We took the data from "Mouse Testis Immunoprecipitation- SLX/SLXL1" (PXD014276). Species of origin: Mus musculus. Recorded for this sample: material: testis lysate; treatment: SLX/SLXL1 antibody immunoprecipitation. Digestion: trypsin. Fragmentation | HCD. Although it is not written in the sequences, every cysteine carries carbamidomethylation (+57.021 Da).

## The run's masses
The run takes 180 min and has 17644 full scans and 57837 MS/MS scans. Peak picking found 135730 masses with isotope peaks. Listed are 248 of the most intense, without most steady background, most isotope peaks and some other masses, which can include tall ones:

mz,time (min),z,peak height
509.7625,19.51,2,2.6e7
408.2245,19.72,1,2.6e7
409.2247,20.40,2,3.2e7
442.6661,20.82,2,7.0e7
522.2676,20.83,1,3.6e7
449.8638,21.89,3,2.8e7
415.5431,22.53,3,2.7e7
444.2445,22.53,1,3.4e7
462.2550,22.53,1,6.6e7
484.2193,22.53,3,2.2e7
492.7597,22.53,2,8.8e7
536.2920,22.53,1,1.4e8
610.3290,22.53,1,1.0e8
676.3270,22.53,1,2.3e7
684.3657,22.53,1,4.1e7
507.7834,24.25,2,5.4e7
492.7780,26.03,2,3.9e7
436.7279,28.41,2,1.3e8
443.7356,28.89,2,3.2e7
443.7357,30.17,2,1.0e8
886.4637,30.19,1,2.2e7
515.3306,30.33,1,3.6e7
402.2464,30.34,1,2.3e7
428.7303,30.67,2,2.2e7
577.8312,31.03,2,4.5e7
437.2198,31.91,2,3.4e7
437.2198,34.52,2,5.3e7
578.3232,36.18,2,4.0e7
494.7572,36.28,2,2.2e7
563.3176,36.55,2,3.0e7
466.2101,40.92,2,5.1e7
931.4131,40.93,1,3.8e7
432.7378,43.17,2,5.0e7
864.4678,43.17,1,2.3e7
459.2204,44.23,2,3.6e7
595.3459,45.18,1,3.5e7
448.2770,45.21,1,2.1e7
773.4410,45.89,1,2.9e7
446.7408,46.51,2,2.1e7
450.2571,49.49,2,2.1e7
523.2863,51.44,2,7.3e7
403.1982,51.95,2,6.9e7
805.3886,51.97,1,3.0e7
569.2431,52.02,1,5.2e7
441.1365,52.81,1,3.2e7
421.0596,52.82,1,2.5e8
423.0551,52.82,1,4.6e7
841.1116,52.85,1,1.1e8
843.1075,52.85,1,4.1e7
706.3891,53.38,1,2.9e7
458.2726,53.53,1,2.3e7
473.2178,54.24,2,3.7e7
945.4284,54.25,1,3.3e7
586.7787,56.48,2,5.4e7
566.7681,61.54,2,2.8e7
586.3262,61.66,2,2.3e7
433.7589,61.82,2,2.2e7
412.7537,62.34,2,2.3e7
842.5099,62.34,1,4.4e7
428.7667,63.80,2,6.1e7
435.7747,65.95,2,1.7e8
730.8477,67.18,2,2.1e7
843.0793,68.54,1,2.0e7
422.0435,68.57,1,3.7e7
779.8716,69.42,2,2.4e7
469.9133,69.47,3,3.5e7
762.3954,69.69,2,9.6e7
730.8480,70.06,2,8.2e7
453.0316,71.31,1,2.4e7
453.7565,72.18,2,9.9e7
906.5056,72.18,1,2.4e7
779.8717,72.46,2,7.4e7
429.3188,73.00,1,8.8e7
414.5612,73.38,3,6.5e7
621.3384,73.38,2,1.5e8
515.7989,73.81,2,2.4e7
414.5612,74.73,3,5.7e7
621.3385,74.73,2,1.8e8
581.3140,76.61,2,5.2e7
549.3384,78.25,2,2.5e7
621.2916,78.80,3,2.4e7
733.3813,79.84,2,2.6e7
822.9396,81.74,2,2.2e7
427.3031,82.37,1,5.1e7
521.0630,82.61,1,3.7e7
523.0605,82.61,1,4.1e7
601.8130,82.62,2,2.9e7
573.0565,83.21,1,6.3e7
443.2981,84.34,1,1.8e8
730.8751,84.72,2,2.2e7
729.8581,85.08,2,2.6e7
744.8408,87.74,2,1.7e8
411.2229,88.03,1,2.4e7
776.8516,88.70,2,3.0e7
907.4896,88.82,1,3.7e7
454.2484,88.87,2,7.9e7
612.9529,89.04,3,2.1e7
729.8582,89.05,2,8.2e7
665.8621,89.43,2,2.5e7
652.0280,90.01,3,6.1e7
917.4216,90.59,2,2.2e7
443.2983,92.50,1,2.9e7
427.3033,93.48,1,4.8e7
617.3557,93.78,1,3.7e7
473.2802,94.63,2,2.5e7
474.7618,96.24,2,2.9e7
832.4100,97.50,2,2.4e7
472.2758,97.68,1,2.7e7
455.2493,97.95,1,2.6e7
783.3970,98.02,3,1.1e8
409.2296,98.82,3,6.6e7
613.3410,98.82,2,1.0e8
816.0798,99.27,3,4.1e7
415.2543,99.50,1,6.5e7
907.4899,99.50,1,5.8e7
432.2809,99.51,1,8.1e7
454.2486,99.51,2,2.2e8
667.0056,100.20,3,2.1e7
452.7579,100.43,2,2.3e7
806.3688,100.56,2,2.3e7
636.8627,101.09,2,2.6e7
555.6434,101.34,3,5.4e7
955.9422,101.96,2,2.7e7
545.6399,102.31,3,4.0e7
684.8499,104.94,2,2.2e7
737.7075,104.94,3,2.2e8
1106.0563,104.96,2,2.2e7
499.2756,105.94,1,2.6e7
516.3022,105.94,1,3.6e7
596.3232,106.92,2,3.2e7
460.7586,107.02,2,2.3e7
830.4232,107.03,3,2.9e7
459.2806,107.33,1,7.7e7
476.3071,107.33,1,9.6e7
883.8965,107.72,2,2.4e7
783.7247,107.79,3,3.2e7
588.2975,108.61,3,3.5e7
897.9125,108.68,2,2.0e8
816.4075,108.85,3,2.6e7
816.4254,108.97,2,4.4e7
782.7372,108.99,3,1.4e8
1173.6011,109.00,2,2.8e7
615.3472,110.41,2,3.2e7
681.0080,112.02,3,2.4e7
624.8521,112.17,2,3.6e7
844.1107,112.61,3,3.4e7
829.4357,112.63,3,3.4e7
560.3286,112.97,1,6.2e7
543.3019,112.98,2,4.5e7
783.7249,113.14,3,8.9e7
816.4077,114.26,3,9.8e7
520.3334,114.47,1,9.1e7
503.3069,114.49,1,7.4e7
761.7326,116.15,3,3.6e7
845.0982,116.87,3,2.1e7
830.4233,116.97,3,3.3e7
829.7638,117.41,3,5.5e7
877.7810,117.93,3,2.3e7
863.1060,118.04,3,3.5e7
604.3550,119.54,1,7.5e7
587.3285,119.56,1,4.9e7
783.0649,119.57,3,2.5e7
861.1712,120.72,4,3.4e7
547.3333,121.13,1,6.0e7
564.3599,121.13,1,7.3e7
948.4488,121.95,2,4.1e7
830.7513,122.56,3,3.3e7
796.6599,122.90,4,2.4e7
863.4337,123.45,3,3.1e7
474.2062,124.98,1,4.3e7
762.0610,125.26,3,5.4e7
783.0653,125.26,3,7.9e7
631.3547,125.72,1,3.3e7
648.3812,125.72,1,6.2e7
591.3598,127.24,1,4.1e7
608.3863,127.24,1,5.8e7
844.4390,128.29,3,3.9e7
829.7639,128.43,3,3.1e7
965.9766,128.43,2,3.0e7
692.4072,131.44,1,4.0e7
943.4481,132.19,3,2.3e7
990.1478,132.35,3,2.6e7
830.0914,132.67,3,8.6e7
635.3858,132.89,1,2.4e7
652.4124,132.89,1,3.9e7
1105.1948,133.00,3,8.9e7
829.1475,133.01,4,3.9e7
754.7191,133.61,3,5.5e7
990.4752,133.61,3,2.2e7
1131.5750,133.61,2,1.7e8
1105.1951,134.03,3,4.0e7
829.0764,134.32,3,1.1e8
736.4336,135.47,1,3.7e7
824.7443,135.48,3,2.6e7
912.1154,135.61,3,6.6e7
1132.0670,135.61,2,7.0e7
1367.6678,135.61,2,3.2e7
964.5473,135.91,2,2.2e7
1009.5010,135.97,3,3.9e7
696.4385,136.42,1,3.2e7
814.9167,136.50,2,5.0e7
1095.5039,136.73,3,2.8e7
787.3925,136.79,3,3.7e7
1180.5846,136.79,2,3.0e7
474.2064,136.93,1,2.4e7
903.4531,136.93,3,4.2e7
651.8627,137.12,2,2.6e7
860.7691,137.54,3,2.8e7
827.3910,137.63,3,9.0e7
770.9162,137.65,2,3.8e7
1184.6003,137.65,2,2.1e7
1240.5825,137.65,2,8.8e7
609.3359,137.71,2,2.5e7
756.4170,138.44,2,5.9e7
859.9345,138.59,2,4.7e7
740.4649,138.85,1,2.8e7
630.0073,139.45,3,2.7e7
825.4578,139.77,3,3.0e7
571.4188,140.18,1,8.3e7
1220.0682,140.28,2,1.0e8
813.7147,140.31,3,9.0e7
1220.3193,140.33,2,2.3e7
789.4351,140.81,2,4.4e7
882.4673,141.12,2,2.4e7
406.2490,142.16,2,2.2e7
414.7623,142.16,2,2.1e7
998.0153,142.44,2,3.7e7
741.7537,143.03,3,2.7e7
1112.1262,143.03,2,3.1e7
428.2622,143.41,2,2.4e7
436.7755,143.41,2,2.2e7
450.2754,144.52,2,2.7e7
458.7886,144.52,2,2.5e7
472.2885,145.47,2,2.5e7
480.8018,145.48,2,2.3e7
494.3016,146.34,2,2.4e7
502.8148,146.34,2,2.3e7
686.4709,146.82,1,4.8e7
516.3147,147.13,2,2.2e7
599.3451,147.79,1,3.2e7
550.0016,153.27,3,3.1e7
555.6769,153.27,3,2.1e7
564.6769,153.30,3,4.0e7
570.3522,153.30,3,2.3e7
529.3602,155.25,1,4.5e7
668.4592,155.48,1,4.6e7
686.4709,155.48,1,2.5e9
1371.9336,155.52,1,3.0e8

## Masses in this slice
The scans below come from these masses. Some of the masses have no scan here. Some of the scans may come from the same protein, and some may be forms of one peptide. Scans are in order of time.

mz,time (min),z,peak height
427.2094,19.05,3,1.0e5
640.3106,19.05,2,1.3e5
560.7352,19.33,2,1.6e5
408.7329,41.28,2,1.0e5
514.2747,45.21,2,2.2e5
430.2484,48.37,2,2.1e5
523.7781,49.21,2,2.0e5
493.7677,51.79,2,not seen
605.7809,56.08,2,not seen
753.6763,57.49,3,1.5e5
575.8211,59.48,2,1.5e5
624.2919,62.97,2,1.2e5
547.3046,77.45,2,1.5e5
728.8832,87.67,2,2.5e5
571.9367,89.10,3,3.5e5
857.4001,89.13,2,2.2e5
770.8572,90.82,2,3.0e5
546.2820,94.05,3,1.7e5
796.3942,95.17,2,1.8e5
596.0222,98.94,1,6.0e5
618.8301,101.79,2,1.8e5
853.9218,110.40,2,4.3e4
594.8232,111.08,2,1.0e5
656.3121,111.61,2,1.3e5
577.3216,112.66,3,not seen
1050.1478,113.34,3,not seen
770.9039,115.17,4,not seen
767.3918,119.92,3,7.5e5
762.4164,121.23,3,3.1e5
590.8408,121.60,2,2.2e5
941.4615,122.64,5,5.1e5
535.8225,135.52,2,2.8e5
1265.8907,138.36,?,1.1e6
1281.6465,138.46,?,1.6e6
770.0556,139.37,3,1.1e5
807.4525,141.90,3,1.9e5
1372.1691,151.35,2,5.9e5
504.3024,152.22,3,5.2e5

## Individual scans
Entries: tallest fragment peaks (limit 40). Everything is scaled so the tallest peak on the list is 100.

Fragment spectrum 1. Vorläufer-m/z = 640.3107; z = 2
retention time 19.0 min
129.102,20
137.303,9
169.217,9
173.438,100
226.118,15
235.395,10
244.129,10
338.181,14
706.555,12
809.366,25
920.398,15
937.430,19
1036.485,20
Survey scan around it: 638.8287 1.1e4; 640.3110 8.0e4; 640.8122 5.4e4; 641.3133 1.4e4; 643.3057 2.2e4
Sequence: DKVQSGNTESSK, probability 90%
From: Flagellum-associated coiled-coil domain-containing protein 1 (Flacc1, Q8BVM7)
Peaks accounted for:
129.102,20 (y1-H2O)
137.303,9 (n/a)
169.217,9 (n/a)
173.438,100 (n/a)
226.118,15 (b2-H2O)
235.395,10 (n/a)
244.129,10 (b2)
338.181,14 (n/a)
706.555,12 (n/a)
809.366,25 (y8)
920.398,15 (y9-NH3)
937.430,19 (y9)
1036.485,20 (y10)

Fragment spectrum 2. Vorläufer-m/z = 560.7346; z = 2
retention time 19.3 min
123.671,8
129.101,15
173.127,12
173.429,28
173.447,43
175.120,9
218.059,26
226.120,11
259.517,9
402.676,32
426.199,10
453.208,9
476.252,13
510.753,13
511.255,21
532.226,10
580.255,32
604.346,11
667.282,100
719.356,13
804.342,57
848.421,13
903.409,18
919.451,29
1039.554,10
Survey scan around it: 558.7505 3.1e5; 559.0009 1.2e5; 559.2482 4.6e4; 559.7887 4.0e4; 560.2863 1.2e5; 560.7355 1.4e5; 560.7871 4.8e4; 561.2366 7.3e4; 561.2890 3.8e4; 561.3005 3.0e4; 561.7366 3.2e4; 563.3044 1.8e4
Sequence: GCVHSTSCGR, probability 99%
From: Sperm acrosome membrane-associated protein 4 (Spaca4, Q80ZQ0)
Peaks accounted for:
123.671,8 (n/a)
129.101,15 (n/a)
173.127,12 (n/a)
173.429,28 (n/a)
173.447,43 (n/a)
175.120,9 (y1)
218.059,26 (b2)
226.120,11 (n/a)
259.517,9 (n/a)
402.676,32 (y7 2+)
426.199,10 (n/a)
453.208,9 (n/a)
476.252,13 (n/a)
510.753,13 (n/a)
511.255,21 (n/a)
532.226,10 (y9 2+)
580.255,32 (y5)
604.346,11 (n/a)
667.282,100 (y6)
719.356,13 (n/a)
804.342,57 (y7)
848.421,13 (n/a)
903.409,18 (y8)
919.451,29 (n/a)
1039.554,10 (n/a)

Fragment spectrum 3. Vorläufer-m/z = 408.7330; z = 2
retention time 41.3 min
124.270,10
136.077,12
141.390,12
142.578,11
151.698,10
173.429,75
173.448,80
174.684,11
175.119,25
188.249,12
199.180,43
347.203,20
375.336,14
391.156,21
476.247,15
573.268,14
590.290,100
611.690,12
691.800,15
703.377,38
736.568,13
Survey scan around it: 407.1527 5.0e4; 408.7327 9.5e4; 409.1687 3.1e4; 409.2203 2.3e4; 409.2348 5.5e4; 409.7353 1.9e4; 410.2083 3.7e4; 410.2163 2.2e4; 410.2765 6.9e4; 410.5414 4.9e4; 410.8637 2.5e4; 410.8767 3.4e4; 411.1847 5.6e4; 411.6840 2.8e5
Sequence: LLNEATR, probability 99%
From: Unconventional myosin-X (Myo10, F8VQB6)
Peaks accounted for:
124.270,10 (n/a)
136.077,12 (n/a)
141.390,12 (n/a)
142.578,11 (n/a)
151.698,10 (n/a)
173.429,75 (n/a)
173.448,80 (n/a)
174.684,11 (n/a)
175.119,25 (y1)
188.249,12 (n/a)
199.180,43 (a2)
347.203,20 (y3)
375.336,14 (n/a)
391.156,21 (n/a)
476.247,15 (y4)
573.268,14 (y5-NH3)
590.290,100 (y5)
611.690,12 (n/a)
691.800,15 (n/a)
703.377,38 (y6)
736.568,13 (n/a)

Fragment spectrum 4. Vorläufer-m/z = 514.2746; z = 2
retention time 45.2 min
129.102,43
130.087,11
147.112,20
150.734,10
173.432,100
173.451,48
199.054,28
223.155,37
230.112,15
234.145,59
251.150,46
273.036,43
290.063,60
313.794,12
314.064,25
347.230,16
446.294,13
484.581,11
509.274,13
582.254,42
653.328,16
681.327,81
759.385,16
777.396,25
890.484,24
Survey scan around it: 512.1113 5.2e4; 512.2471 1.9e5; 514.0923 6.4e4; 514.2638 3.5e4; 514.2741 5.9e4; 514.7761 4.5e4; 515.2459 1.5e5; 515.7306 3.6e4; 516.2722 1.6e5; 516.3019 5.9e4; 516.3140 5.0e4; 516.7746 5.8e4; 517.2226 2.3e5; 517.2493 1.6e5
Sequence: HLESDVLSK, probability 99%
From: Flagellum-associated coiled-coil domain-containing protein 1 (Flacc1, Q8BVM7)
Peaks accounted for:
129.102,43 (y1-H2O)
130.087,11 (y1-NH3)
147.112,20 (y1)
150.734,10 (n/a)
173.432,100 (n/a)
173.451,48 (n/a)
199.054,28 (n/a)
223.155,37 (a2)
230.112,15 (n/a)
234.145,59 (y2)
251.150,46 (b2)
273.036,43 (n/a)
290.063,60 (n/a)
313.794,12 (n/a)
314.064,25 (n/a)
347.230,16 (y3)
446.294,13 (y4)
484.581,11 (n/a)
509.274,13 (n/a)
582.254,42 (b5)
653.328,16 (a6)
681.327,81 (b6)
759.385,16 (y7-H2O)
777.396,25 (y7)
890.484,24 (y8)

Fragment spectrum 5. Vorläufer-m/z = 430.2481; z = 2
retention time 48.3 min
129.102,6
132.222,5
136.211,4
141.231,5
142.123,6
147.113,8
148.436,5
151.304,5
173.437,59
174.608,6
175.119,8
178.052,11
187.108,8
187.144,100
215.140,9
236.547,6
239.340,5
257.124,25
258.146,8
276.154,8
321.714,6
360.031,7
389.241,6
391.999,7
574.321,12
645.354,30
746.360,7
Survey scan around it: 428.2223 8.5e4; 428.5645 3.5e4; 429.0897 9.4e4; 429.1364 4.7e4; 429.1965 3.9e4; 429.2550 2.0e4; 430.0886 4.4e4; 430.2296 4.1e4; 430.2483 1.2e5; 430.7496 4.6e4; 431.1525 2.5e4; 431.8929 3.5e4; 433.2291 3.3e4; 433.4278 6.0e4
Sequence: TIAANLEK, probability 90%
From: Flagellum-associated coiled-coil domain-containing protein 1 (Flacc1, Q8BVM7)
Peaks accounted for:
129.102,6 (y1-H2O)
132.222,5 (n/a)
136.211,4 (n/a)
141.231,5 (n/a)
142.123,6 (n/a)
147.113,8 (y1)
148.436,5 (n/a)
151.304,5 (n/a)
173.437,59 (n/a)
174.608,6 (n/a)
175.119,8 (n/a)
178.052,11 (n/a)
187.108,8 (n/a)
187.144,100 (a2)
215.140,9 (b2)
236.547,6 (n/a)
239.340,5 (n/a)
257.124,25 (internal AAN)
258.146,8 (y2-H2O)
276.154,8 (y2)
321.714,6 (n/a)
360.031,7 (n/a)
389.241,6 (y3)
391.999,7 (n/a)
574.321,12 (y5)
645.354,30 (y6)
746.360,7 (n/a)

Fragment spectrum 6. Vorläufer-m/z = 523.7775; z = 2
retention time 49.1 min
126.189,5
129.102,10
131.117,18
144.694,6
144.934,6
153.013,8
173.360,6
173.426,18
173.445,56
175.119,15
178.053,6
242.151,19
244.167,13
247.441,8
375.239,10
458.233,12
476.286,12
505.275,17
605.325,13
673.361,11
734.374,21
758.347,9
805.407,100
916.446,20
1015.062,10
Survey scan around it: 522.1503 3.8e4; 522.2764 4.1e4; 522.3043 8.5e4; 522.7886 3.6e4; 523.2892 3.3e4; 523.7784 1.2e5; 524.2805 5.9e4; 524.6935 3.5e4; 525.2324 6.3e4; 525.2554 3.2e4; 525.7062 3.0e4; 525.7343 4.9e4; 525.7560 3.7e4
Sequence: LQAEETSLR, probability 99%
From: Ninein-like protein (Ninl, Q6ZQ12)
Peaks accounted for:
126.189,5 (n/a)
129.102,10 (n/a)
131.117,18 (n/a)
144.694,6 (n/a)
144.934,6 (n/a)
153.013,8 (n/a)
173.360,6 (n/a)
173.426,18 (n/a)
173.445,56 (n/a)
175.119,15 (y1)
178.053,6 (n/a)
242.151,19 (b2)
244.167,13 (n/a)
247.441,8 (n/a)
375.239,10 (y3)
458.233,12 (y8-H2O 2+)
476.286,12 (y4)
505.275,17 (n/a)
605.325,13 (y5)
673.361,11 (n/a)
734.374,21 (y6)
758.347,9 (n/a)
805.407,100 (y7)
916.446,20 (y8-NH3)
1015.062,10 (n/a)

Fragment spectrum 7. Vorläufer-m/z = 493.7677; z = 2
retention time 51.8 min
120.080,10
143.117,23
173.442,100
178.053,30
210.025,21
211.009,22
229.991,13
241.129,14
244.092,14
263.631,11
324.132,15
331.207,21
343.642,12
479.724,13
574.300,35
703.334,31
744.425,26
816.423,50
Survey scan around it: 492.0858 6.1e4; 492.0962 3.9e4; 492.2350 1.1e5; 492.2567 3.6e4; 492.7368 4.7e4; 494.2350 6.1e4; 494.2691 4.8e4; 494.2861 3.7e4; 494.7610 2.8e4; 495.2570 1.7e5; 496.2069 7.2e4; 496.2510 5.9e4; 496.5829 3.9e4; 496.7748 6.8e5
Sequence: AVLEQDVGR, probability 99%
From: Ninein-like protein (Ninl, Q6ZQ12)
Peaks accounted for:
120.080,10 (n/a)
143.117,23 (a2)
173.442,100 (n/a)
178.053,30 (n/a)
210.025,21 (n/a)
211.009,22 (n/a)
229.991,13 (n/a)
241.129,14 (n/a)
244.092,14 (n/a)
263.631,11 (n/a)
324.132,15 (n/a)
331.207,21 (y3)
343.642,12 (n/a)
479.724,13 (n/a)
574.300,35 (y5)
703.334,31 (y6)
744.425,26 (n/a)
816.423,50 (y7)

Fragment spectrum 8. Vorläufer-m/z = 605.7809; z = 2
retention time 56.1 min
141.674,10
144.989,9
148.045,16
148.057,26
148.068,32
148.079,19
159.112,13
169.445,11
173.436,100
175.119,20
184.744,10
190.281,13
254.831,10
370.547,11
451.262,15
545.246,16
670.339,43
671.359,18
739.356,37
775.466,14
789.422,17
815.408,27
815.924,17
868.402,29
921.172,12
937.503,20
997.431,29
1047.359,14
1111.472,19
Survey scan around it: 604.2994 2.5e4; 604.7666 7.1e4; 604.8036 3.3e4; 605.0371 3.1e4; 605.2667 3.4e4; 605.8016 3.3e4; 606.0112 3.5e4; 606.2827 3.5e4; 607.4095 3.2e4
Sequence: VNEECQYLR, probability 99%
From: Ninein-like protein (Ninl, Q6ZQ12)
Peaks accounted for:
141.674,10 (n/a)
144.989,9 (n/a)
148.045,16 (n/a)
148.057,26 (n/a)
148.068,32 (n/a)
148.079,19 (n/a)
159.112,13 (n/a)
169.445,11 (n/a)
173.436,100 (n/a)
175.119,20 (y1)
184.744,10 (n/a)
190.281,13 (n/a)
254.831,10 (n/a)
370.547,11 (n/a)
451.262,15 (y3)
545.246,16 (n/a)
670.339,43 (n/a)
671.359,18 (n/a)
739.356,37 (y5)
775.466,14 (n/a)
789.422,17 (n/a)
815.408,27 (n/a)
815.924,17 (n/a)
868.402,29 (y6)
921.172,12 (n/a)
937.503,20 (n/a)
997.431,29 (y7)
1047.359,14 (n/a)
1111.472,19 (y8)

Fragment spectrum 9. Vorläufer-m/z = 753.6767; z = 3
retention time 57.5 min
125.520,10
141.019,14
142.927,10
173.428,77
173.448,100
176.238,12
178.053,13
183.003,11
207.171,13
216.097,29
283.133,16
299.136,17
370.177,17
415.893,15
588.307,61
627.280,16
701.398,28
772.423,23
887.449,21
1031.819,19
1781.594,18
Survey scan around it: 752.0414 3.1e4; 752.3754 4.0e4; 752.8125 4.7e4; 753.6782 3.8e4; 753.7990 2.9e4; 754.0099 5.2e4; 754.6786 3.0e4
Sequence: SQTAPEAGNDTGNEDAIGGNVNK, probability 60%; or other, probability 40%
From: Cytosolic carboxypeptidase 6 (Agbl4, Q09LZ8), if the peptide is right
Peaks accounted for:
125.520,10 (n/a)
141.019,14 (n/a)
142.927,10 (n/a)
173.428,77 (n/a)
173.448,100 (n/a)
176.238,12 (n/a)
178.053,13 (n/a)
183.003,11 (n/a)
207.171,13 (n/a)
216.097,29 (b2)
283.133,16 (n/a)
299.136,17 (b3-H2O)
370.177,17 (b4-H2O)
415.893,15 (n/a)
588.307,61 (y6)
627.280,16 (n/a)
701.398,28 (y7)
772.423,23 (y8)
887.449,21 (y9)
1031.819,19 (n/a)
1781.594,18 (n/a)

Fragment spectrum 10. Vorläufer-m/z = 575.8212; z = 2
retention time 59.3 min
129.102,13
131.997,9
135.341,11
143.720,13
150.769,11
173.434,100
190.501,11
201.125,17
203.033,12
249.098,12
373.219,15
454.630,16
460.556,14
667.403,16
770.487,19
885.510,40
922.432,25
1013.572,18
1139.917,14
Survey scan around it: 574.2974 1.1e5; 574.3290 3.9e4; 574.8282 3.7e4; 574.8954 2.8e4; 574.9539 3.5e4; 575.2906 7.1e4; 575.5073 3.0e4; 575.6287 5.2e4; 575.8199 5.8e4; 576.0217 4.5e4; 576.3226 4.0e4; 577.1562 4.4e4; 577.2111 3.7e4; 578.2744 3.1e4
Sequence: HQDQLLQIR, probability 90%
From: Ninein-like protein (Ninl, Q6ZQ12)
Peaks accounted for:
129.102,13 (n/a)
131.997,9 (n/a)
135.341,11 (n/a)
143.720,13 (n/a)
150.769,11 (n/a)
173.434,100 (n/a)
190.501,11 (n/a)
201.125,17 (n/a)
203.033,12 (n/a)
249.098,12 (b2-NH3)
373.219,15 (n/a)
454.630,16 (n/a)
460.556,14 (n/a)
667.403,16 (n/a)
770.487,19 (y6)
885.510,40 (y7)
922.432,25 (n/a)
1013.572,18 (y8)
1139.917,14 (n/a)

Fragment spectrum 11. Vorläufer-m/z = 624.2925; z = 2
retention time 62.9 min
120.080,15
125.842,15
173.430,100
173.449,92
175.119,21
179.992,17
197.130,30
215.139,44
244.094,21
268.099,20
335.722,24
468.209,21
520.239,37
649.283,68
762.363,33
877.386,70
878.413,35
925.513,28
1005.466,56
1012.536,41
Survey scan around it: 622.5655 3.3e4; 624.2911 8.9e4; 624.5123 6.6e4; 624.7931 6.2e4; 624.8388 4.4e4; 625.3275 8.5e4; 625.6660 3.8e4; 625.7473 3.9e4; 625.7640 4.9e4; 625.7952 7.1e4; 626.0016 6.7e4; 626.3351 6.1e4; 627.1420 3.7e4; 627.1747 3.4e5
Sequence: EIQDLEDTER, probability 99%
From: Inactive serine/threonine-protein kinase TEX14 (Tex14, Q7M6U3)
Peaks accounted for:
120.080,15 (n/a)
125.842,15 (n/a)
173.430,100 (n/a)
173.449,92 (n/a)
175.119,21 (y1)
179.992,17 (n/a)
197.130,30 (n/a)
215.139,44 (a2)
244.094,21 (internal QD)
268.099,20 (n/a)
335.722,24 (n/a)
468.209,21 (b4-H2O)
520.239,37 (y4)
649.283,68 (y5)
762.363,33 (y6)
877.386,70 (y7)
878.413,35 (n/a)
925.513,28 (n/a)
1005.466,56 (y8)
1012.536,41 (n/a)

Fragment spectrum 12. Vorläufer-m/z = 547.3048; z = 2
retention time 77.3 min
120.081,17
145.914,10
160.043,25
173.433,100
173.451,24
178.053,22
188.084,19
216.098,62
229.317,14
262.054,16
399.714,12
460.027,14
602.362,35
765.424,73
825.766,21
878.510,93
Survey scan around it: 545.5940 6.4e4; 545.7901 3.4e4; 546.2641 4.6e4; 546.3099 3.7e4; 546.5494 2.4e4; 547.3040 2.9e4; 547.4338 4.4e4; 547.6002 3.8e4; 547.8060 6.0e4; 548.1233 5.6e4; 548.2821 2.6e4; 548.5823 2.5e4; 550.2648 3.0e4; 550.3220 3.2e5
Sequence: SQLYSVQLR, probability 90%
From: Ninein-like protein (Ninl, Q6ZQ12)
Peaks accounted for:
120.081,17 (n/a)
145.914,10 (n/a)
160.043,25 (n/a)
173.433,100 (n/a)
173.451,24 (n/a)
178.053,22 (n/a)
188.084,19 (n/a)
216.098,62 (b2)
229.317,14 (n/a)
262.054,16 (n/a)
399.714,12 (n/a)
460.027,14 (n/a)
602.362,35 (y5)
765.424,73 (y6)
825.766,21 (n/a)
878.510,93 (y7)

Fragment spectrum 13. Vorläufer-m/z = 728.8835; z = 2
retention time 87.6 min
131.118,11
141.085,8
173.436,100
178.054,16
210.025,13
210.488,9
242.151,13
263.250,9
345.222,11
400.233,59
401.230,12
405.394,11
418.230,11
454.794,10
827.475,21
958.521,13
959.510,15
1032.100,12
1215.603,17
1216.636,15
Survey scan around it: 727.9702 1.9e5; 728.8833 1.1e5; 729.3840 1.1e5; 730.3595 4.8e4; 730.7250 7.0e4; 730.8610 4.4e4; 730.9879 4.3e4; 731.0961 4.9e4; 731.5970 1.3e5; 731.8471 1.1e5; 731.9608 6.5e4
Sequence: LQEQMSQLVPGAR, probability 90%
From: Ninein-like protein (Ninl, Q6ZQ12)
Peaks accounted for:
131.118,11 (n/a)
141.085,8 (n/a)
173.436,100 (n/a)
178.054,16 (n/a)
210.025,13 (n/a)
210.488,9 (n/a)
242.151,13 (b2)
263.250,9 (n/a)
345.222,11 (n/a)
400.233,59 (y4)
401.230,12 (n/a)
405.394,11 (n/a)
418.230,11 (n/a)
454.794,10 (n/a)
827.475,21 (y8)
958.521,13 (y9)
959.510,15 (n/a)
1032.100,12 (n/a)
1215.603,17 (y11)
1216.636,15 (n/a)

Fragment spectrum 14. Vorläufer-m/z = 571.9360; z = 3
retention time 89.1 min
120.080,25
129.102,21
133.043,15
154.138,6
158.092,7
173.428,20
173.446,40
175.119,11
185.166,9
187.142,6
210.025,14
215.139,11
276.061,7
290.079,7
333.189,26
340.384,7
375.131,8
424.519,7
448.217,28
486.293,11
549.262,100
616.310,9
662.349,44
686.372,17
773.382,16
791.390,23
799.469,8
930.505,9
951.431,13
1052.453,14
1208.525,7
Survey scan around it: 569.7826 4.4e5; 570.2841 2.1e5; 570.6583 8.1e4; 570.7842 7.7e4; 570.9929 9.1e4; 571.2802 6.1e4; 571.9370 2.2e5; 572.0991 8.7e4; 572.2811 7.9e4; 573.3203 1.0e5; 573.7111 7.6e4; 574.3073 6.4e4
Sequence: IKDCVFCELTDSAR, probability 98%
From: Sperm acrosome membrane-associated protein 4 (Spaca4, Q80ZQ0)
Peaks accounted for:
120.080,25 (immonium F)
129.102,21 (n/a)
133.043,15 (immonium C(cam))
154.138,6 (n/a)
158.092,7 (y1-NH3)
173.428,20 (n/a)
173.446,40 (n/a)
175.119,11 (y1)
185.166,9 (n/a)
187.142,6 (internal LT-CO)
210.025,14 (n/a)
215.139,11 (internal LT)
276.061,7 (n/a)
290.079,7 (internal CE)
333.189,26 (y3)
340.384,7 (n/a)
375.131,8 (internal DCV)
424.519,7 (n/a)
448.217,28 (y4)
486.293,11 (n/a)
549.262,100 (y5)
616.310,9 (b5)
662.349,44 (y6)
686.372,17 (n/a)
773.382,16 (y7-H2O)
791.390,23 (y7)
799.469,8 (n/a)
930.505,9 (n/a)
951.431,13 (y8)
1052.453,14 (b8)
1208.525,7 (n/a)

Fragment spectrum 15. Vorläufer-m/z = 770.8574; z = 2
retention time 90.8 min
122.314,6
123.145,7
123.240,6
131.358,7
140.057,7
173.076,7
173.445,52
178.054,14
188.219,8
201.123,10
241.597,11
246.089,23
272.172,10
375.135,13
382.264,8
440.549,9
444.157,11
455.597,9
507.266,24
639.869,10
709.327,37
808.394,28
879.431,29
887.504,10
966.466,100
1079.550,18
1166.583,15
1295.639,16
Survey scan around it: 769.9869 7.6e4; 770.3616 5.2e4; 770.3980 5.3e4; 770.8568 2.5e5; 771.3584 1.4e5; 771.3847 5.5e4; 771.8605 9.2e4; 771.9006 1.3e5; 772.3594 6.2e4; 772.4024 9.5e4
Sequence: MNESISAVSDNFAR, probability 99%
From: Flagellum-associated coiled-coil domain-containing protein 1 (Flacc1, Q8BVM7)
Peaks accounted for:
122.314,6 (n/a)
123.145,7 (n/a)
123.240,6 (n/a)
131.358,7 (n/a)
140.057,7 (n/a)
173.076,7 (n/a)
173.445,52 (n/a)
178.054,14 (n/a)
188.219,8 (n/a)
201.123,10 (internal SI)
241.597,11 (n/a)
246.089,23 (b2)
272.172,10 (n/a)
375.135,13 (b3)
382.264,8 (n/a)
440.549,9 (n/a)
444.157,11 (b4-H2O)
455.597,9 (n/a)
507.266,24 (y4)
639.869,10 (n/a)
709.327,37 (y6)
808.394,28 (y7)
879.431,29 (y8)
887.504,10 (n/a)
966.466,100 (y9)
1079.550,18 (y10)
1166.583,15 (y11)
1295.639,16 (y12)

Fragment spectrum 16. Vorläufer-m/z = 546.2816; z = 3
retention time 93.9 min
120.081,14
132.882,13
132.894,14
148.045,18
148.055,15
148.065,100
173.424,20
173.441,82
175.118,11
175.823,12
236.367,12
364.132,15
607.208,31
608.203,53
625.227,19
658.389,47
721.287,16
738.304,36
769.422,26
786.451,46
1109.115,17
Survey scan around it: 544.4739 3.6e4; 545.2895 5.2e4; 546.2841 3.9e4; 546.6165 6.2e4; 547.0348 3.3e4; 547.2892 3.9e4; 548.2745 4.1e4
Sequence: QHDEDILQIQELR, probability 90%
From: Flagellum-associated coiled-coil domain-containing protein 1 (Flacc1, Q8BVM7)
Peaks accounted for:
120.081,14 (n/a)
132.882,13 (n/a)
132.894,14 (n/a)
148.045,18 (n/a)
148.055,15 (n/a)
148.065,100 (n/a)
173.424,20 (n/a)
173.441,82 (n/a)
175.118,11 (y1)
175.823,12 (n/a)
236.367,12 (n/a)
364.132,15 (b3-NH3)
607.208,31 (b5-H2O)
608.203,53 (b5-NH3)
625.227,19 (b5)
658.389,47 (y5)
721.287,16 (b6-NH3)
738.304,36 (b6)
769.422,26 (y6-NH3)
786.451,46 (y6)
1109.115,17 (n/a)

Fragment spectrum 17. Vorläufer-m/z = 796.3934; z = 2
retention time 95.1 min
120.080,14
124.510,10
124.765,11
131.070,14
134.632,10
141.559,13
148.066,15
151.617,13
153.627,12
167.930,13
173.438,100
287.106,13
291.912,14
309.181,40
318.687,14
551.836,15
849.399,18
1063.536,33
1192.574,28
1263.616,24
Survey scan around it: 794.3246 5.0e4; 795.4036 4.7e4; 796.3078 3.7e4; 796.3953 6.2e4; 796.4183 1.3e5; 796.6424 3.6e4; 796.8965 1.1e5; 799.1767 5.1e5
Sequence: LSQAELTESLEESR, probability 90%
From: Ninein-like protein (Ninl, Q6ZQ12)
Peaks accounted for:
120.080,14 (n/a)
124.510,10 (n/a)
124.765,11 (n/a)
131.070,14 (n/a)
134.632,10 (n/a)
141.559,13 (n/a)
148.066,15 (n/a)
151.617,13 (n/a)
153.627,12 (n/a)
167.930,13 (n/a)
173.438,100 (n/a)
287.106,13 (n/a)
291.912,14 (n/a)
309.181,40 (n/a)
318.687,14 (n/a)
551.836,15 (n/a)
849.399,18 (y7)
1063.536,33 (y9)
1192.574,28 (y10)
1263.616,24 (y11)

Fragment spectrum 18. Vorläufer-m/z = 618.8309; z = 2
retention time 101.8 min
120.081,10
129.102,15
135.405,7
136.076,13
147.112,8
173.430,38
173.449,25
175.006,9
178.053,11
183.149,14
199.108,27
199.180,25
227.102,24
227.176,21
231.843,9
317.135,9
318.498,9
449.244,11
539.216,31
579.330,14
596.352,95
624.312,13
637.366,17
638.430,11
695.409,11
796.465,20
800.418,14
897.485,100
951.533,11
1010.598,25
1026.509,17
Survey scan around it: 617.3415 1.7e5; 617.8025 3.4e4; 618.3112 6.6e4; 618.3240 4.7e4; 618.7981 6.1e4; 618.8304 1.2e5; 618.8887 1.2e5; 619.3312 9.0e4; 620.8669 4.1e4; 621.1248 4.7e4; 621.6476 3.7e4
Sequence: LPEPYYDIVK, probability 99%
From: Inactive serine/threonine-protein kinase TEX14 (Tex14, Q7M6U3)
Peaks accounted for:
120.081,10 (n/a)
129.102,15 (y1-H2O)
135.405,7 (n/a)
136.076,13 (immonium Y)
147.112,8 (y1)
173.430,38 (n/a)
173.449,25 (n/a)
175.006,9 (n/a)
178.053,11 (n/a)
183.149,14 (a2)
199.108,27 (n/a)
199.180,25 (n/a)
227.102,24 (n/a)
227.176,21 (n/a)
231.843,9 (n/a)
317.135,9 (n/a)
318.498,9 (n/a)
449.244,11 (y7 2+)
539.216,31 (internal PYYD)
579.330,14 (n/a)
596.352,95 (n/a)
624.312,13 (n/a)
637.366,17 (y5)
638.430,11 (n/a)
695.409,11 (n/a)
796.465,20 (n/a)
800.418,14 (y6)
897.485,100 (y7)
951.533,11 (n/a)
1010.598,25 (n/a)
1026.509,17 (y8)

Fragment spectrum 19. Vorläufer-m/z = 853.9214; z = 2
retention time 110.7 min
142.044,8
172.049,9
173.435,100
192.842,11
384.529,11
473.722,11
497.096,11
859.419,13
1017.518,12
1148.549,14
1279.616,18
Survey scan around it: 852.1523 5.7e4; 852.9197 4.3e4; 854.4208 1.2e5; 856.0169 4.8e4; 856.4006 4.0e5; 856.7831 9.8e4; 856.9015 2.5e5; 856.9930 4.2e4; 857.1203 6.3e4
Sequence: ISQVMMQQSAEWLR, probability 60%; or other, probability 40%
From: Inactive serine/threonine-protein kinase TEX14 (Tex14, Q7M6U3), if the peptide is right
Peaks accounted for:
142.044,8 (n/a)
172.049,9 (n/a)
173.435,100 (n/a)
192.842,11 (n/a)
384.529,11 (n/a)
473.722,11 (n/a)
497.096,11 (n/a)
859.419,13 (n/a)
1017.518,12 (y8)
1148.549,14 (y9)
1279.616,18 (y10)

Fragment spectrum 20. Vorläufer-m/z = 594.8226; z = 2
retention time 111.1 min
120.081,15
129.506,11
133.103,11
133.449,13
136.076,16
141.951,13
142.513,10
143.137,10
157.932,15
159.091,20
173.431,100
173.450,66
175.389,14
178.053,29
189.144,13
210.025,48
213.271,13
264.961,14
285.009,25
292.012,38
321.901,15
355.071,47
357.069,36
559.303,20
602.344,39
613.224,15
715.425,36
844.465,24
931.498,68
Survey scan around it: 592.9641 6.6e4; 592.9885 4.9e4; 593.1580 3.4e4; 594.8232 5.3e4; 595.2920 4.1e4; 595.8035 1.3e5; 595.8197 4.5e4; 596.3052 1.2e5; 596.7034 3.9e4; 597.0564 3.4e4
Sequence: ASVSELWQLR, probability 99%
From: TEX13 family member D (Tex13d, A0A0G2JGA3)
Peaks accounted for:
120.081,15 (n/a)
129.506,11 (n/a)
133.103,11 (n/a)
133.449,13 (n/a)
136.076,16 (n/a)
141.951,13 (n/a)
142.513,10 (n/a)
143.137,10 (n/a)
157.932,15 (n/a)
159.091,20 (immonium W)
173.431,100 (n/a)
173.450,66 (n/a)
175.389,14 (n/a)
178.053,29 (n/a)
189.144,13 (n/a)
210.025,48 (n/a)
213.271,13 (n/a)
264.961,14 (n/a)
285.009,25 (n/a)
292.012,38 (n/a)
321.901,15 (n/a)
355.071,47 (n/a)
357.069,36 (n/a)
559.303,20 (y9 2+)
602.344,39 (y4)
613.224,15 (n/a)
715.425,36 (y5)
844.465,24 (y6)
931.498,68 (y7)

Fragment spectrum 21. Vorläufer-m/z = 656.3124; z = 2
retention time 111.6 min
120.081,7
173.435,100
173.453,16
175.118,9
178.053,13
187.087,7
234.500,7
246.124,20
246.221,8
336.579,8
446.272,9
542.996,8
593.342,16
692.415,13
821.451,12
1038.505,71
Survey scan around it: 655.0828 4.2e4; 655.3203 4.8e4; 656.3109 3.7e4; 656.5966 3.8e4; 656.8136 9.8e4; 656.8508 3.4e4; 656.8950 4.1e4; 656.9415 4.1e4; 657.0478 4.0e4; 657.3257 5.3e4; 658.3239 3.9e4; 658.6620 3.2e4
Sequence: SWGCEVFGTLR, probability 99%
From: Ninein-like protein (Ninl, Q6ZQ12)
Peaks accounted for:
120.081,7 (immonium F)
173.435,100 (n/a)
173.453,16 (n/a)
175.118,9 (y1)
178.053,13 (n/a)
187.087,7 (n/a)
234.500,7 (n/a)
246.124,20 (a2)
246.221,8 (n/a)
336.579,8 (n/a)
446.272,9 (y4)
542.996,8 (n/a)
593.342,16 (y5)
692.415,13 (y6)
821.451,12 (y7)
1038.505,71 (y9)

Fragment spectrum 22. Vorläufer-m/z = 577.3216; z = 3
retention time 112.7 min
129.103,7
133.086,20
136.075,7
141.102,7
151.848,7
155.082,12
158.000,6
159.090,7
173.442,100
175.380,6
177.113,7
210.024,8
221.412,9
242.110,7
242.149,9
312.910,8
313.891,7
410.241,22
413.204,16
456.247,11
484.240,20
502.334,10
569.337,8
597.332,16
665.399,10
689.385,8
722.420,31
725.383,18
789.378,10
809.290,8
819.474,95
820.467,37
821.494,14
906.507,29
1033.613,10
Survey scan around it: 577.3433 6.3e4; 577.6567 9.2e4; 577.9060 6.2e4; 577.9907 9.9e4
Sequence: APSEVIQVSPGYTLIR, probability 99%
From: Flagellum-associated coiled-coil domain-containing protein 1 (Flacc1, Q8BVM7)
Peaks accounted for:
129.103,7 (n/a)
133.086,20 (n/a)
136.075,7 (immonium Y)
141.102,7 (a2)
151.848,7 (n/a)
155.082,12 (internal PG)
158.000,6 (n/a)
159.090,7 (n/a)
173.442,100 (n/a)
175.380,6 (n/a)
177.113,7 (n/a)
210.024,8 (n/a)
221.412,9 (n/a)
242.110,7 (n/a)
242.149,9 (internal IQ)
312.910,8 (n/a)
313.891,7 (n/a)
410.241,22 (y7 2+)
413.204,16 (internal PSEV)
456.247,11 (a5)
484.240,20 (b5)
502.334,10 (y4)
569.337,8 (n/a)
597.332,16 (n/a)
665.399,10 (y5)
689.385,8 (n/a)
722.420,31 (y6)
725.383,18 (b7)
789.378,10 (n/a)
809.290,8 (n/a)
819.474,95 (y7)
820.467,37 (n/a)
821.494,14 (n/a)
906.507,29 (y8)
1033.613,10 (n/a)

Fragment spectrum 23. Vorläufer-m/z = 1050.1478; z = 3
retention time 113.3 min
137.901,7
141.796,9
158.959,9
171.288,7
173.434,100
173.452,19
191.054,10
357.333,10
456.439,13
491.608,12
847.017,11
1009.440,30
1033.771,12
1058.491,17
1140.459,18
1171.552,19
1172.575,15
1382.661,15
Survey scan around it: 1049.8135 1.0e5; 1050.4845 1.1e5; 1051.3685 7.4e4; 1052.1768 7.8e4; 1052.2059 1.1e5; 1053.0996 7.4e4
Sequence: MRPSLPCSELPNPQEATVMPAMSESEMK via the M+1 peak, probability 60%; or other, probability 40%
From: Ninein-like protein (Ninl, Q6ZQ12), if the peptide is right
Peaks accounted for:
137.901,7 (n/a)
141.796,9 (n/a)
158.959,9 (n/a)
171.288,7 (n/a)
173.434,100 (n/a)
173.452,19 (n/a)
191.054,10 (n/a)
357.333,10 (n/a)
456.439,13 (n/a)
491.608,12 (n/a)
847.017,11 (n/a)
1009.440,30 (y9)
1033.771,12 (n/a)
1058.491,17 (b9)
1140.459,18 (y10)
1171.552,19 (b10)
1172.575,15 (n/a)
1382.661,15 (b12)

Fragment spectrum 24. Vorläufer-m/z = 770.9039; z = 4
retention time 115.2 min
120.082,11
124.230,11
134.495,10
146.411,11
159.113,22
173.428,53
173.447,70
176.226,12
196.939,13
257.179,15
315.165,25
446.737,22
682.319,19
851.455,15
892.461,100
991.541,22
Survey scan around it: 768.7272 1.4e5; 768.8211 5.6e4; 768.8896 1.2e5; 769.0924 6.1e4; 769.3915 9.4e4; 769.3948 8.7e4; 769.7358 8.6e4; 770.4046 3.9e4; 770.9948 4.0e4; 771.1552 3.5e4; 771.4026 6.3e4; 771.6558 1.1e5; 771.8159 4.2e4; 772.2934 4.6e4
Sequence: SVQMAPLVHDIQSQQLGASVVPLSPDHAR, probability 60%; or other, probability 40%
From: TEX13 family member D (Tex13d, A0A0G2JGA3), if the peptide is right
Peaks accounted for:
120.082,11 (n/a)
124.230,11 (n/a)
134.495,10 (n/a)
146.411,11 (n/a)
159.113,22 (a2)
173.428,53 (n/a)
173.447,70 (n/a)
176.226,12 (n/a)
196.939,13 (n/a)
257.179,15 (n/a)
315.165,25 (b3)
446.737,22 (y8 2+)
682.319,19 (y6)
851.455,15 (n/a)
892.461,100 (y8)
991.541,22 (y9)

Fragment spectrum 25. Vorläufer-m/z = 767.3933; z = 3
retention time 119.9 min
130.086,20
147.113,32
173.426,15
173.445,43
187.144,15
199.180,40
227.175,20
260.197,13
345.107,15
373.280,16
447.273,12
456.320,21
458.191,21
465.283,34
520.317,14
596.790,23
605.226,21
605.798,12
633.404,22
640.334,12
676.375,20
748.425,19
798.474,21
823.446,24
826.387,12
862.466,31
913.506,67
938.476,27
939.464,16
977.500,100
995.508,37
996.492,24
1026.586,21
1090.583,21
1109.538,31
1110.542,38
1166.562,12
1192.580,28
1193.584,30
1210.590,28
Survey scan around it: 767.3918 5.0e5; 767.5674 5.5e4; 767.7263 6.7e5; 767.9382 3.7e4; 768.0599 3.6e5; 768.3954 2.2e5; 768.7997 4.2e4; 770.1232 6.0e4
Sequence: no confident match

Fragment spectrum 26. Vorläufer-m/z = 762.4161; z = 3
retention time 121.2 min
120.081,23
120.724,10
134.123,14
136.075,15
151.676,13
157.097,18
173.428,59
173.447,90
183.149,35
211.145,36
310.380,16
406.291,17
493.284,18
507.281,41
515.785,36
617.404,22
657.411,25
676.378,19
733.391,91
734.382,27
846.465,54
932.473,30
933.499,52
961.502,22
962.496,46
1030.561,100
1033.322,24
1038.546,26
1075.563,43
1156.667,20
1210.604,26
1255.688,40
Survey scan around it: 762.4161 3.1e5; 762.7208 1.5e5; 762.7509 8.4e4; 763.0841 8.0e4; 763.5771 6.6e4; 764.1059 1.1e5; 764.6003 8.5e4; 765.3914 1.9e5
Sequence: LPLPVHPQMLEPSLGTTALDR, probability 90%
From: Ninein-like protein (Ninl, Q6ZQ12)
Peaks accounted for:
120.081,23 (n/a)
120.724,10 (n/a)
134.123,14 (n/a)
136.075,15 (n/a)
151.676,13 (n/a)
157.097,18 (n/a)
173.428,59 (n/a)
173.447,90 (n/a)
183.149,35 (a2)
211.145,36 (b2)
310.380,16 (n/a)
406.291,17 (n/a)
493.284,18 (n/a)
507.281,41 (b9 2+)
515.785,36 (y10 2+)
617.404,22 (n/a)
657.411,25 (b6)
676.378,19 (n/a)
733.391,91 (y7)
734.382,27 (n/a)
846.465,54 (y8)
932.473,30 (n/a)
933.499,52 (y9)
961.502,22 (n/a)
962.496,46 (n/a)
1030.561,100 (y10)
1033.322,24 (n/a)
1038.546,26 (n/a)
1075.563,43 (n/a)
1156.667,20 (n/a)
1210.604,26 (n/a)
1255.688,40 (b11)

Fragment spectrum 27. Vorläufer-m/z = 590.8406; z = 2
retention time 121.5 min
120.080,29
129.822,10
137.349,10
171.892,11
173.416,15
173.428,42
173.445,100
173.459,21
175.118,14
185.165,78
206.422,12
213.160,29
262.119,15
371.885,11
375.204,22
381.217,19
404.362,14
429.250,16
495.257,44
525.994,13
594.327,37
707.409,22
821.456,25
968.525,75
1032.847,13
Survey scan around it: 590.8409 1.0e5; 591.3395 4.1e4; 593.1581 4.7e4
Sequence: VIFNIVNFSK, probability 99%
From: Cytosolic carboxypeptidase 6 (Agbl4, Q09LZ8)
Peaks accounted for:
120.080,29 (immonium F)
129.822,10 (n/a)
137.349,10 (n/a)
171.892,11 (n/a)
173.416,15 (n/a)
173.428,42 (n/a)
173.445,100 (n/a)
173.459,21 (n/a)
175.118,14 (n/a)
185.165,78 (a2)
206.422,12 (n/a)
213.160,29 (b2)
262.119,15 (internal FN)
371.885,11 (n/a)
375.204,22 (internal IFN)
381.217,19 (y3)
404.362,14 (n/a)
429.250,16 (n/a)
495.257,44 (y4)
525.994,13 (n/a)
594.327,37 (y5)
707.409,22 (y6)
821.456,25 (y7)
968.525,75 (y8)
1032.847,13 (n/a)

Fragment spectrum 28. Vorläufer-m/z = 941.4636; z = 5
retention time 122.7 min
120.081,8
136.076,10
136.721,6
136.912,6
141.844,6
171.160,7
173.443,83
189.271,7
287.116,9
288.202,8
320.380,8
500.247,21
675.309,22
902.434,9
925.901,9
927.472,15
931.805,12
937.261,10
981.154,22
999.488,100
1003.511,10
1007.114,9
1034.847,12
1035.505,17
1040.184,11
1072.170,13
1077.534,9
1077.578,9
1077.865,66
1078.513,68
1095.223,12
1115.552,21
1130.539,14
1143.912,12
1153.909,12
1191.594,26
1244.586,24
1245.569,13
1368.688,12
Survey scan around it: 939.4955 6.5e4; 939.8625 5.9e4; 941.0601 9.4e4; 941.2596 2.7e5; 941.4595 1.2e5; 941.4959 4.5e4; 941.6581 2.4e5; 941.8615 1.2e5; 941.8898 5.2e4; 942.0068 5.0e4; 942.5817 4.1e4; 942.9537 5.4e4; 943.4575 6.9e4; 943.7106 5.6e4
Sequence: no reliable match

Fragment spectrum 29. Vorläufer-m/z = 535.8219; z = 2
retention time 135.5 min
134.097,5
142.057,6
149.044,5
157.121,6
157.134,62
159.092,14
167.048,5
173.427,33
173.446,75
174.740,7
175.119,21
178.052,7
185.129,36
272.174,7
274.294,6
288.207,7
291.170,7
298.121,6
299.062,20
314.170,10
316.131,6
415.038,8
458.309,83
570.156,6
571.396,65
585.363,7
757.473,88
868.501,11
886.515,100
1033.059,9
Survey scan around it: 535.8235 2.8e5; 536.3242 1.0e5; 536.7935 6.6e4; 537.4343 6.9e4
Sequence: ALEWLGLIR, probability 99%
From: Ig heavy chain Mem5 (P84751)
Peaks accounted for:
134.097,5 (n/a)
142.057,6 (n/a)
149.044,5 (n/a)
157.121,6 (n/a)
157.134,62 (a2)
159.092,14 (immonium W)
167.048,5 (n/a)
173.427,33 (n/a)
173.446,75 (n/a)
174.740,7 (n/a)
175.119,21 (y1)
178.052,7 (n/a)
185.129,36 (b2)
272.174,7 (n/a)
274.294,6 (n/a)
288.207,7 (y2)
291.170,7 (n/a)
298.121,6 (internal EW-H2O)
299.062,20 (n/a)
314.170,10 (b3)
316.131,6 (internal EW)
415.038,8 (n/a)
458.309,83 (y4)
570.156,6 (n/a)
571.396,65 (y5)
585.363,7 (n/a)
757.473,88 (y6)
868.501,11 (y7-H2O)
886.515,100 (y7)
1033.059,9 (n/a)

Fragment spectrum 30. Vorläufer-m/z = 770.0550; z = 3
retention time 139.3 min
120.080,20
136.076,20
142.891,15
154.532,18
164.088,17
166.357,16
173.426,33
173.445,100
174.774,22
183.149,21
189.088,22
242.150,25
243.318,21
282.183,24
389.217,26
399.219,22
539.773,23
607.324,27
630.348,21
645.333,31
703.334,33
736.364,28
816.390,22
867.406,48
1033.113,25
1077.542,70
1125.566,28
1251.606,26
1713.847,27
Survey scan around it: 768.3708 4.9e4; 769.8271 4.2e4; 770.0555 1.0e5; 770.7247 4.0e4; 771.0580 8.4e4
Sequence: TSSVEQAILQSSPIMEAFGNAK, probability 90%
From: Unconventional myosin-X (Myo10, F8VQB6)
Peaks accounted for:
120.080,20 (immonium F)
136.076,20 (n/a)
142.891,15 (n/a)
154.532,18 (n/a)
164.088,17 (n/a)
166.357,16 (n/a)
173.426,33 (n/a)
173.445,100 (n/a)
174.774,22 (n/a)
183.149,21 (n/a)
189.088,22 (b2)
242.150,25 (n/a)
243.318,21 (n/a)
282.183,24 (n/a)
389.217,26 (y4)
399.219,22 (n/a)
539.773,23 (n/a)
607.324,27 (y6)
630.348,21 (n/a)
645.333,31 (n/a)
703.334,33 (b7)
736.364,28 (y7)
816.390,22 (n/a)
867.406,48 (y8)
1033.113,25 (n/a)
1077.542,70 (y10)
1125.566,28 (n/a)
1251.606,26 (y12)
1713.847,27 (n/a)

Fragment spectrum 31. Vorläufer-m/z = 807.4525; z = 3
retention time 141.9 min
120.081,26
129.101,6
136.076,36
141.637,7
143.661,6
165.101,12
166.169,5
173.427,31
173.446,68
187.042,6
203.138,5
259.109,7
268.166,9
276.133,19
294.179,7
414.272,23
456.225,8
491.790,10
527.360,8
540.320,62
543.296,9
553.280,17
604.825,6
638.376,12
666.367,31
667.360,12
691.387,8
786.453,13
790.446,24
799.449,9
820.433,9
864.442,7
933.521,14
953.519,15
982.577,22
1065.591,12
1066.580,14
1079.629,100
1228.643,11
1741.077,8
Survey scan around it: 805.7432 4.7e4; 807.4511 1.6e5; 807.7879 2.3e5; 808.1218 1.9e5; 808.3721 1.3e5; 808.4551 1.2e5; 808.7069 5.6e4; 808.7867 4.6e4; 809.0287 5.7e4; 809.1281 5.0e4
Sequence: FQPAVGPPSLAYLPPVMQLPGLK, probability 90%
From: Inactive serine/threonine-protein kinase TEX14 (Tex14, Q7M6U3)
Peaks accounted for:
120.081,26 (immonium F)
129.101,6 (y1-H2O)
136.076,36 (immonium Y)
141.637,7 (n/a)
143.661,6 (n/a)
165.101,12 (n/a)
166.169,5 (n/a)
173.427,31 (n/a)
173.446,68 (n/a)
187.042,6 (n/a)
203.138,5 (n/a)
259.109,7 (b2-NH3)
268.166,9 (internal PAV)
276.133,19 (b2)
294.179,7 (internal PPV)
414.272,23 (y4)
456.225,8 (internal PVMQ)
491.790,10 (y9 2+)
527.360,8 (y5)
540.320,62 (y10 2+)
543.296,9 (b5)
553.280,17 (internal PPVMQ)
604.825,6 (n/a)
638.376,12 (y6-NH3)
666.367,31 (internal PPVMQL)
667.360,12 (n/a)
691.387,8 (n/a)
786.453,13 (y7)
790.446,24 (n/a)
799.449,9 (n/a)
820.433,9 (n/a)
864.442,7 (b9-NH3)
933.521,14 (n/a)
953.519,15 (n/a)
982.577,22 (y9)
1065.591,12 (b11)
1066.580,14 (n/a)
1079.629,100 (y10)
1228.643,11 (b12)
1741.077,8 (n/a)

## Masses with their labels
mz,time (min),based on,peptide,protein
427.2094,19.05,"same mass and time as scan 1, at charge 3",DKVQSGNTESSK,Flacc1
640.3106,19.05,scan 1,DKVQSGNTESSK,Flacc1
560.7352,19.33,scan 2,GCVHSTSCGR,Spaca4
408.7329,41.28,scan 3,LLNEATR,Myo10
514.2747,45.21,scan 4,HLESDVLSK,Flacc1
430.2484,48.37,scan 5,TIAANLEK,Flacc1
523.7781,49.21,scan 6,LQAEETSLR,Ninl
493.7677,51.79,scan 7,AVLEQDVGR,Ninl
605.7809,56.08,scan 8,VNEECQYLR,Ninl
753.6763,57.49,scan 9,SQTAPEAGNDTGNEDAIGGNVNK (uncertain),"Agbl4, if the peptide is right"
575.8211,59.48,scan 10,HQDQLLQIR,Ninl
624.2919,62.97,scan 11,EIQDLEDTER,Tex14
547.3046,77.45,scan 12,SQLYSVQLR,Ninl
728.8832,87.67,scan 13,LQEQMSQLVPGAR,Ninl
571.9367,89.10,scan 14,IKDCVFCELTDSAR,Spaca4
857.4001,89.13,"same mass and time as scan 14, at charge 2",IKDCVFCELTDSAR,Spaca4
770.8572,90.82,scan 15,MNESISAVSDNFAR,Flacc1
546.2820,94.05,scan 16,QHDEDILQIQELR,Flacc1
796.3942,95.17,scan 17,LSQAELTESLEESR,Ninl
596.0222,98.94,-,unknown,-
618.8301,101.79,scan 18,LPEPYYDIVK,Tex14
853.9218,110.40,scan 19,ISQVMMQQSAEWLR (uncertain),"Tex14, if the peptide is right"
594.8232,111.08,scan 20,ASVSELWQLR,Tex13d
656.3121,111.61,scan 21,SWGCEVFGTLR,Ninl
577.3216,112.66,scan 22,APSEVIQVSPGYTLIR,Flacc1
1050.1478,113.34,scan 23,MRPSLPCSELPNPQEATVMPAMSESEMK via the M+1 peak (uncertain),"Ninl, if the peptide is right"
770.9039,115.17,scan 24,SVQMAPLVHDIQSQQLGASVVPLSPDHAR (uncertain),"Tex13d, if the peptide is right"
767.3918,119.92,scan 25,unknown,-
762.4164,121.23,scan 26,LPLPVHPQMLEPSLGTTALDR,Ninl
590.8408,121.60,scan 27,VIFNIVNFSK,Agbl4
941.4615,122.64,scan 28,unknown,-
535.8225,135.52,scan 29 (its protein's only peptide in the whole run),ALEWLGLIR,Ig heavy chain Mem5 (P84751) (rests on one peptide)
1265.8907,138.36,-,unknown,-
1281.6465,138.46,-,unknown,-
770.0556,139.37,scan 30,TSSVEQAILQSSPIMEAFGNAK,Myo10
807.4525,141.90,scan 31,FQPAVGPPSLAYLPPVMQLPGLK,Tex14
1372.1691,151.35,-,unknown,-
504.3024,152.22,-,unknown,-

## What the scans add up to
- Scans 1, 4, 5, 15, 16 and 22: 6 peptides of Flagellum-associated coiled-coil domain-containing protein 1 (Flacc1, Q8BVM7). These scans cover residues 65-92, 111-119, 278-291, 299-311 and 347-354 of its 383 residues.
- Scans 2 and 14: 2 peptides of Sperm acrosome membrane-associated protein 4 (Spaca4, Q80ZQ0). These scans cover residues 20-33 and 64-73 of its 127 residues.
- Scans 3 and 30: 2 peptides of Unconventional myosin-X (Myo10, F8VQB6). These scans cover residues 190-211 and 1485-1491 of its 2062 residues.
- Scans 6, 7, 8, 10, 12, 13, 17, 21 and 26: 9 peptides of Ninein-like protein (Ninl, Q6ZQ12). These scans cover residues 178-188, 469-486, 733-741, 979-999, 1213-1244 and 1259-1271 of its 1394 residues. Scan 23 may belong here too.
- Scans 11, 18 and 31: 3 peptides of Inactive serine/threonine-protein kinase TEX14 (Tex14, Q7M6U3). These scans cover residues 474-483, 786-808 and 1345-1354 of its 1450 residues. Scan 19 may belong here too.